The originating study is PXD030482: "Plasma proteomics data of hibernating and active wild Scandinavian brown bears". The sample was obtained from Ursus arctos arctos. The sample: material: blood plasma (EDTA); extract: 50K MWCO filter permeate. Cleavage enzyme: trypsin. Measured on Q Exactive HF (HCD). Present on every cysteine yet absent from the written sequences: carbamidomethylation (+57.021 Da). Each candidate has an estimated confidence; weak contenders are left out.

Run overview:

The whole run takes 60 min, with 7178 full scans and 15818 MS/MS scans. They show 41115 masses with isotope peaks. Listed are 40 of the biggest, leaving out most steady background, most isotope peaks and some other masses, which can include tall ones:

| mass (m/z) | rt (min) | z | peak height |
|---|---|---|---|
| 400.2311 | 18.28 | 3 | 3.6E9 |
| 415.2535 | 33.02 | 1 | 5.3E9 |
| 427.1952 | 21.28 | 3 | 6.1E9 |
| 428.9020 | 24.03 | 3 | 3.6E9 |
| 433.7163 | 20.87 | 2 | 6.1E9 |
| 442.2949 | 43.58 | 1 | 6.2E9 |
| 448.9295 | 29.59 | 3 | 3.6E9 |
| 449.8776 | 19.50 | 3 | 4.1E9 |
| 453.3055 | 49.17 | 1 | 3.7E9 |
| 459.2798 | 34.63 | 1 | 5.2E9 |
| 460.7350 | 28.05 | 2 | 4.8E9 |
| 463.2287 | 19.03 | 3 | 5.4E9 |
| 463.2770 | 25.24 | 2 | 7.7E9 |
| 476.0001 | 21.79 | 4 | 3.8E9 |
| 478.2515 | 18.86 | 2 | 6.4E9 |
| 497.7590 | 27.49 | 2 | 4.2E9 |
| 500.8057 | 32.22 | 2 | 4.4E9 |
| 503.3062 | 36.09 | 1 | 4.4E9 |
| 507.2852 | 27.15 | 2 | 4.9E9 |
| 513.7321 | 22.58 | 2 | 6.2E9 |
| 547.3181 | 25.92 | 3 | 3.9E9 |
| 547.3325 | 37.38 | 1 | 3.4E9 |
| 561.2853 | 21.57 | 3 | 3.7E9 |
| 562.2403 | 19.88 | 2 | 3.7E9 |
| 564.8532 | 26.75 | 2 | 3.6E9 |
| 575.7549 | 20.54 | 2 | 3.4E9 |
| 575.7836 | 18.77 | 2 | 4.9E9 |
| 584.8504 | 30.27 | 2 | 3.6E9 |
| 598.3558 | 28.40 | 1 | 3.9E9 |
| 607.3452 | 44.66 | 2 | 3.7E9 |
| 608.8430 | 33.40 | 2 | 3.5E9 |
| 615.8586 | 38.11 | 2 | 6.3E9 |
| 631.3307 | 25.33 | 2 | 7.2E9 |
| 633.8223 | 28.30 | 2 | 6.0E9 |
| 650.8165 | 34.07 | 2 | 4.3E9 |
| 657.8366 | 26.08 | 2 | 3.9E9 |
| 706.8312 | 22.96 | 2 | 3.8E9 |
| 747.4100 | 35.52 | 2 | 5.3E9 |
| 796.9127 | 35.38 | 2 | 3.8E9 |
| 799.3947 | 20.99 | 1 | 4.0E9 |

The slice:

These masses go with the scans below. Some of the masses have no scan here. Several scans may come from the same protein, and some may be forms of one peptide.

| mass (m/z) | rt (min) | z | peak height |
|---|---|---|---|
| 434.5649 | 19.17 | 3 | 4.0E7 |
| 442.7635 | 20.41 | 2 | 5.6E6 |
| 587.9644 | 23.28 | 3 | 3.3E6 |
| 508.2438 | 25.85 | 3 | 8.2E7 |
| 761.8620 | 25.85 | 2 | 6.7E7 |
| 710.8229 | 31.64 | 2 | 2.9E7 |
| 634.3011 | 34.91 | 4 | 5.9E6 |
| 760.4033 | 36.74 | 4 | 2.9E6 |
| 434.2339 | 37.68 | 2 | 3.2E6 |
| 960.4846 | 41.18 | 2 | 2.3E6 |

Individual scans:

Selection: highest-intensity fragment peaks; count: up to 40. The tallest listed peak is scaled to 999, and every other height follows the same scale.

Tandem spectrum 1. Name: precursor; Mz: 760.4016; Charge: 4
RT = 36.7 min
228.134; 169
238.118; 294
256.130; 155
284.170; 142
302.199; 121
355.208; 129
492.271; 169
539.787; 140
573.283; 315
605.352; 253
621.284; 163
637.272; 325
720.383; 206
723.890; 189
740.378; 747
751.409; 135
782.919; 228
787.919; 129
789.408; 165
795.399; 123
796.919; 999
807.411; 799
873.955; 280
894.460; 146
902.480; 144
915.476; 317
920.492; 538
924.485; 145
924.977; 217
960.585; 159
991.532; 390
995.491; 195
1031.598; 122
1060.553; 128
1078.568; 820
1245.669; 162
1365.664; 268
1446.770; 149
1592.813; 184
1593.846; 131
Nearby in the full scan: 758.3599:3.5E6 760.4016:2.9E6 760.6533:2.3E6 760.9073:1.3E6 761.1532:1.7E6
Call: KVADALTTAAGHLDDLPGTLSALSDLHAHK
Estimated confidence: 40%
Other contenders: anything else [60%]
Interpreted peaks:
  238.118 internal PGT-H2O
  256.130 internal PGT
  284.170 y2
  355.208 y3
  492.271 y4
  539.787 y10++
  605.352 y5
  720.383 y6
  723.890 y14++
  740.378 b15++
  787.919 b16-H2O++
  789.408 y7-H2O
  796.919 b16++
  807.411 y7
  873.955 b18++
  902.480 y8-H2O
  915.476 b19-H2O++
  920.492 y8
  924.485 b19++
  991.532 y9
  1060.553 y10-H2O
  1078.568 y10
  1446.770 y14
  1592.813 b16

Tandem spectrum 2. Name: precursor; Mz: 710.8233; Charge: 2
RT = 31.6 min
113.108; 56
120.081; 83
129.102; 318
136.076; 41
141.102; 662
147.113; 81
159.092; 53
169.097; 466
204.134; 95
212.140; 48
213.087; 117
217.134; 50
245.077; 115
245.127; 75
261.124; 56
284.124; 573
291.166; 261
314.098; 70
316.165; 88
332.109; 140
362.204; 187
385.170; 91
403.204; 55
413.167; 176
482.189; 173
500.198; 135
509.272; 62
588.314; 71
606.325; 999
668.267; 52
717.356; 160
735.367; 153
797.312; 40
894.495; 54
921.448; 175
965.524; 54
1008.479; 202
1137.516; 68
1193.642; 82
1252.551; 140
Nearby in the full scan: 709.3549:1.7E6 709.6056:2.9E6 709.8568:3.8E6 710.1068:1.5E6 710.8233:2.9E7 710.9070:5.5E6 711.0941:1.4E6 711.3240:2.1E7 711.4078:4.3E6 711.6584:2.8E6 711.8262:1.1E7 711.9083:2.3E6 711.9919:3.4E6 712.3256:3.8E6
Call: [Delta:H(2)C(2)]-AADESWEPFASGK
Estimated confidence: 90%
Source protein: Transthyretin (TTR, A0A384C416, Ursus maritimus)
Interpreted peaks:
  120.081 immonium F
  129.102 y1-H2O
  141.102 a2
  147.113 y1
  159.092 immonium W
  169.097 b2
  204.134 y2
  217.134 internal PF-CO
  245.077 internal DE
  245.127 internal PF
  284.124 b3
  291.166 y3
  314.098 internal DES-H2O
  316.165 internal PFA
  332.109 internal DES
  362.204 y4
  385.170 a4
  413.167 b4
  482.189 b5-H2O
  500.198 b5
  509.272 y5
  588.314 y6-H2O
  606.325 y6
  668.267 b6-H2O
  717.356 y7-H2O
  735.367 y7
  797.312 b7-H2O
  921.448 y8
  1008.479 y9
  1137.516 y10
  1252.551 y11

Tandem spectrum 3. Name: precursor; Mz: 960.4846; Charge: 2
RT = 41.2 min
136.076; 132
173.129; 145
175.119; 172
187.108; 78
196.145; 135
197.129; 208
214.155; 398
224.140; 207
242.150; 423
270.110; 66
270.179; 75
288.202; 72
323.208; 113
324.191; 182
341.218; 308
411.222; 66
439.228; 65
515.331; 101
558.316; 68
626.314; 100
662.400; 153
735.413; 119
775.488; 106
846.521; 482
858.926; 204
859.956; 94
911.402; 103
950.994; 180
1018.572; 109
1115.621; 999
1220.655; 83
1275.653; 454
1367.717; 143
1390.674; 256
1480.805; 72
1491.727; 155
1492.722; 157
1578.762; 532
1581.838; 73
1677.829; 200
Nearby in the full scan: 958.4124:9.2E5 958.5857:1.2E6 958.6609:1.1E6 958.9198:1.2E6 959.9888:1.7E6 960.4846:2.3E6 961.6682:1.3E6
Call: QLVSTDCPGDALFNLLR with an M+1 precursor
Estimated confidence: 90%
Source protein: Peptidoglycan recognition protein 2 (PGLYRP2, A0A452SWB4, Ursus americanus)
Interpreted peaks:
  175.119 y1
  187.108 internal VS
  214.155 a2
  224.140 b2-H2O
  242.150 b2
  270.110 internal PGD
  288.202 y2
  323.208 b3-H2O
  324.191 b3-NH3
  341.218 b3
  411.222 b4-NH3
  515.331 y4
  558.316 y10++
  626.314 b6-H2O
  662.400 y5
  775.488 y6
  846.521 y7
  1018.572 y9
  1115.621 y10
  1275.653 y11
  1390.674 y12
  1491.727 y13
  1492.722 y13 isotope
  1578.762 y14
  1677.829 y15

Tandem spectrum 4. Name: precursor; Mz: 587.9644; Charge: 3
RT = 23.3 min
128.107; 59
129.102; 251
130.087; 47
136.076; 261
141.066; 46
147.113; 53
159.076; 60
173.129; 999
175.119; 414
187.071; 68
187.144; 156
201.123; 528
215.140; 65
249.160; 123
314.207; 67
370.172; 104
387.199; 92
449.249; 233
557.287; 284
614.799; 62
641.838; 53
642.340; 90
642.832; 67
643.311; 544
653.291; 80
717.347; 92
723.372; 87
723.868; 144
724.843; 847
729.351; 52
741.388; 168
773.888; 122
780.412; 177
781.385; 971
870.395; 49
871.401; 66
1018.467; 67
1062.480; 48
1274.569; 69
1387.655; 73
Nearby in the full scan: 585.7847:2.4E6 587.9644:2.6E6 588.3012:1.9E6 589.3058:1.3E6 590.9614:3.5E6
Call: TVIYGDTDRPSGIPDR
Estimated confidence: 75%
Other contenders: anything else [25%]
Interpreted peaks:
  136.076 immonium Y
  173.129 a2
  175.119 y1
  201.123 b2
  314.207 b3
  370.172 y3-NH3
  387.199 y3
  449.249 y8++
  557.287 y10++
  614.799 y11++
  643.311 y12++
  723.372 y7-H2O
  724.843 y13++
  741.388 y7
  781.385 y14++

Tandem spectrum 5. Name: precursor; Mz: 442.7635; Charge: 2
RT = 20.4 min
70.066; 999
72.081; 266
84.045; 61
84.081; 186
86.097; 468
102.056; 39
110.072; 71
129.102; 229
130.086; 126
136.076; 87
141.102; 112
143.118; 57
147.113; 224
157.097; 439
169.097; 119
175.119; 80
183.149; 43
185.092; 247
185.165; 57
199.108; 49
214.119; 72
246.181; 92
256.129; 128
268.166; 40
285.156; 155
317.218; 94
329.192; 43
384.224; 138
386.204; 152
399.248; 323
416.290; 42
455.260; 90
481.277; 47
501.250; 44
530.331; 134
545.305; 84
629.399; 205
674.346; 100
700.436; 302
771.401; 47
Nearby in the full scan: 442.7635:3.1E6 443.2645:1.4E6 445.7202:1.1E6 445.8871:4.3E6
Call: SPAVNVAVK
Estimated confidence: 99%
Source protein: Transthyretin (TTR, A0A384C416, Ursus maritimus)
Interpreted peaks:
  70.066 immonium P
  72.081 immonium V
  84.081 immonium K-NH3
  129.102 y1-H2O
  130.086 y1-NH3
  141.102 internal PA-CO
  147.113 y1
  157.097 a2
  169.097 internal PA
  185.092 b2
  214.119 internal VN
  246.181 y2
  256.129 b3
  268.166 internal PAV
  285.156 internal AVN
  317.218 y3
  384.224 internal AVNV
  399.248 y8++
  416.290 y4
  481.277 internal PAVNV
  530.331 y5
  629.399 y6
  700.436 y7

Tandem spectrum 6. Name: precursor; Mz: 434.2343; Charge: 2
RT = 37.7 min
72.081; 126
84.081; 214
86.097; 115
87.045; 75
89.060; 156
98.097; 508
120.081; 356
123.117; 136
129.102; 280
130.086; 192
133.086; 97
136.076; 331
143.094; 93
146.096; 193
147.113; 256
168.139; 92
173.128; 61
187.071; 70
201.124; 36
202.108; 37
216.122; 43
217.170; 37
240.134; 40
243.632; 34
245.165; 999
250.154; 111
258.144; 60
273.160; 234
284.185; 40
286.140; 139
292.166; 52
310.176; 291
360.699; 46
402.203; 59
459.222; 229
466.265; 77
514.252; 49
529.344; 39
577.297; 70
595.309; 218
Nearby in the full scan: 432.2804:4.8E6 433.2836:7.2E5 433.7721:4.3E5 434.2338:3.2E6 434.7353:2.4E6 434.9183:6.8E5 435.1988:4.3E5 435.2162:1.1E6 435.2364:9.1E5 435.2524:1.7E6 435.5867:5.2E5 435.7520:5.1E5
Call: [Delta:H(2)C(2)]-FVEGVYK
Estimated confidence: 85%
Other contenders: anything else [15%]
Source protein: Transthyretin (TTR, A0A384C416, Ursus maritimus)
Interpreted peaks:
  72.081 immonium V
  84.081 immonium K-NH3
  120.081 immonium F
  129.102 y1-H2O
  130.086 y1-NH3
  136.076 immonium Y
  146.096 a1
  147.113 y1
  187.071 internal EG
  245.165 a2
  273.160 b2
  286.140 internal VEG
  292.166 y2-H2O
  310.176 y2
  402.203 b3
  459.222 b4
  466.265 y4
  577.297 y5-H2O
  595.309 y5

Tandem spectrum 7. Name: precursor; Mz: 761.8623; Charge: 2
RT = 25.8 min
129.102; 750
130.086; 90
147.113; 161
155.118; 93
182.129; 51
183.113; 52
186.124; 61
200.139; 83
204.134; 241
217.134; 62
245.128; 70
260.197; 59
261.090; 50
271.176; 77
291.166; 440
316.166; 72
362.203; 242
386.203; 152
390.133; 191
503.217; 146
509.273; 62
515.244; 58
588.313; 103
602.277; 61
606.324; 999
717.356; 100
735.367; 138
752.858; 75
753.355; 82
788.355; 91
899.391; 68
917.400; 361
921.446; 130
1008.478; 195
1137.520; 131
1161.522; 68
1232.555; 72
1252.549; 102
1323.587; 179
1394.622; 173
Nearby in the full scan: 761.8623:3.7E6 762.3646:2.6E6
Relative to scan 2, this peptide measures about 102.08 Da heavier. The peaks in common include scan 2's y4, y5, y6, y7, y8, y9, y10 and y11. Moved by the same mass: scan 2's b2 to 271.176 (b3 here), b3 to 386.203 (b4 here), b4 to 515.244 (b5 here), b5 to 602.277 (b6 here).
Call: KAADESWEPFASGK
Estimated confidence: 99%
Source protein: Transthyretin (TTR, A0A384C416, Ursus maritimus)
Interpreted peaks:
  129.102 y1-H2O
  130.086 y1-NH3
  147.113 y1
  182.129 b2-H2O
  183.113 b2-NH3
  186.124 y2-H2O
  200.139 b2
  204.134 y2
  217.134 internal PF-CO
  245.128 internal PF
  271.176 b3
  291.166 y3
  316.166 internal PFA
  362.203 y4
  386.203 b4
  509.273 y5
  515.244 b5
  588.313 y6-H2O
  602.277 b6
  606.324 y6
  717.356 y7-H2O
  735.367 y7
  752.858 precursor-H2O++
  753.355 precursor-NH3++
  788.355 b7
  899.391 b8-H2O
  917.400 b8
  921.446 y8
  1008.478 y9
  1137.520 y10
  1161.522 b10
  1232.555 b11
  1252.549 y11
  1323.587 y12
  1394.622 y13

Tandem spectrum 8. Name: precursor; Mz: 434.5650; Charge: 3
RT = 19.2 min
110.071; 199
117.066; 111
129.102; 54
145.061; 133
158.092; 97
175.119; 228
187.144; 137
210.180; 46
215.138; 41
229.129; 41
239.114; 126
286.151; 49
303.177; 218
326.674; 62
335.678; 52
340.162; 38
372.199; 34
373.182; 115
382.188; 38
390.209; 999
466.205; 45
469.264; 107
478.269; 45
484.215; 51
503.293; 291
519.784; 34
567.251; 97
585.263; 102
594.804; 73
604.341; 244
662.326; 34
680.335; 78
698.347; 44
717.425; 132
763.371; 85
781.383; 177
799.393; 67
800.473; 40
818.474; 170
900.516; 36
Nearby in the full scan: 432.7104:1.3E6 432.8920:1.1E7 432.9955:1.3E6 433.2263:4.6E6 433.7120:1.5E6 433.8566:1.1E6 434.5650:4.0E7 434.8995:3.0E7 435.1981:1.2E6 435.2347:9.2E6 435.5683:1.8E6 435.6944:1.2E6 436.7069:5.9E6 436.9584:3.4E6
Call: SGTTHTLTISGAR
Estimated confidence: 99%
Source protein: a variant or close relative of Ig-like domain-containing protein (A0A452RK16, Ursus americanus)
Interpreted peaks:
  110.071 immonium H
  117.066 a2
  145.061 b2
  158.092 y1-NH3
  175.119 y1
  187.144 internal TL-CO
  215.138 internal TL
  229.129 y2-NH3
  239.114 internal TH
  286.151 y3-NH3
  303.177 y3
  340.162 internal TTH
  372.199 y4-H2O
  373.182 y4-NH3
  390.209 y4
  466.205 b5-H2O
  469.264 y9-H2O++
  478.269 y9++
  484.215 b5
  503.293 y5
  519.784 y10-H2O++
  567.251 b6-H2O
  585.263 b6
  604.341 y6
  680.335 b7-H2O
  698.347 b7
  717.425 y7
  781.383 b8-H2O
  799.393 b8
  818.474 y8

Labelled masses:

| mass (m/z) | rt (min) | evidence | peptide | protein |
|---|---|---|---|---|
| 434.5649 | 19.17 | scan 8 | SGTTHTLTISGAR | a variant or close relative of Ig-like domain-containing protein (A0A452RK16) |
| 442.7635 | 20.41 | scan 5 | SPAVNVAVK | TTR |
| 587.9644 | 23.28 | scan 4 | TVIYGDTDRPSGIPDR (uncertain) | - |
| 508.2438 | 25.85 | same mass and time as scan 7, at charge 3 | KAADESWEPFASGK | TTR |
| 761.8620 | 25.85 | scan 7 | KAADESWEPFASGK | TTR |
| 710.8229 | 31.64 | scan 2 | [Delta:H(2)C(2)]-AADESWEPFASGK | TTR |
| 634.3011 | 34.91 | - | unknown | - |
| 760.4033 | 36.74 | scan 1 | KVADALTTAAGHLDDLPGTLSALSDLHAHK (only a guess) | - |
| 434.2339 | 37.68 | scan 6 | [Delta:H(2)C(2)]-FVEGVYK | TTR |
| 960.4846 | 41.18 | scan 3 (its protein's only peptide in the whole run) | QLVSTDCPGDALFNLLR with an M+1 precursor | PGLYRP2 (rests on one peptide) |

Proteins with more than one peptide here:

- Scans 2, 5, 6 and 7: 4 peptides of Transthyretin (TTR, A0A384C416, Ursus maritimus). These scans cover residues 43-51, 55-68 and 84-90 of its 147 residues.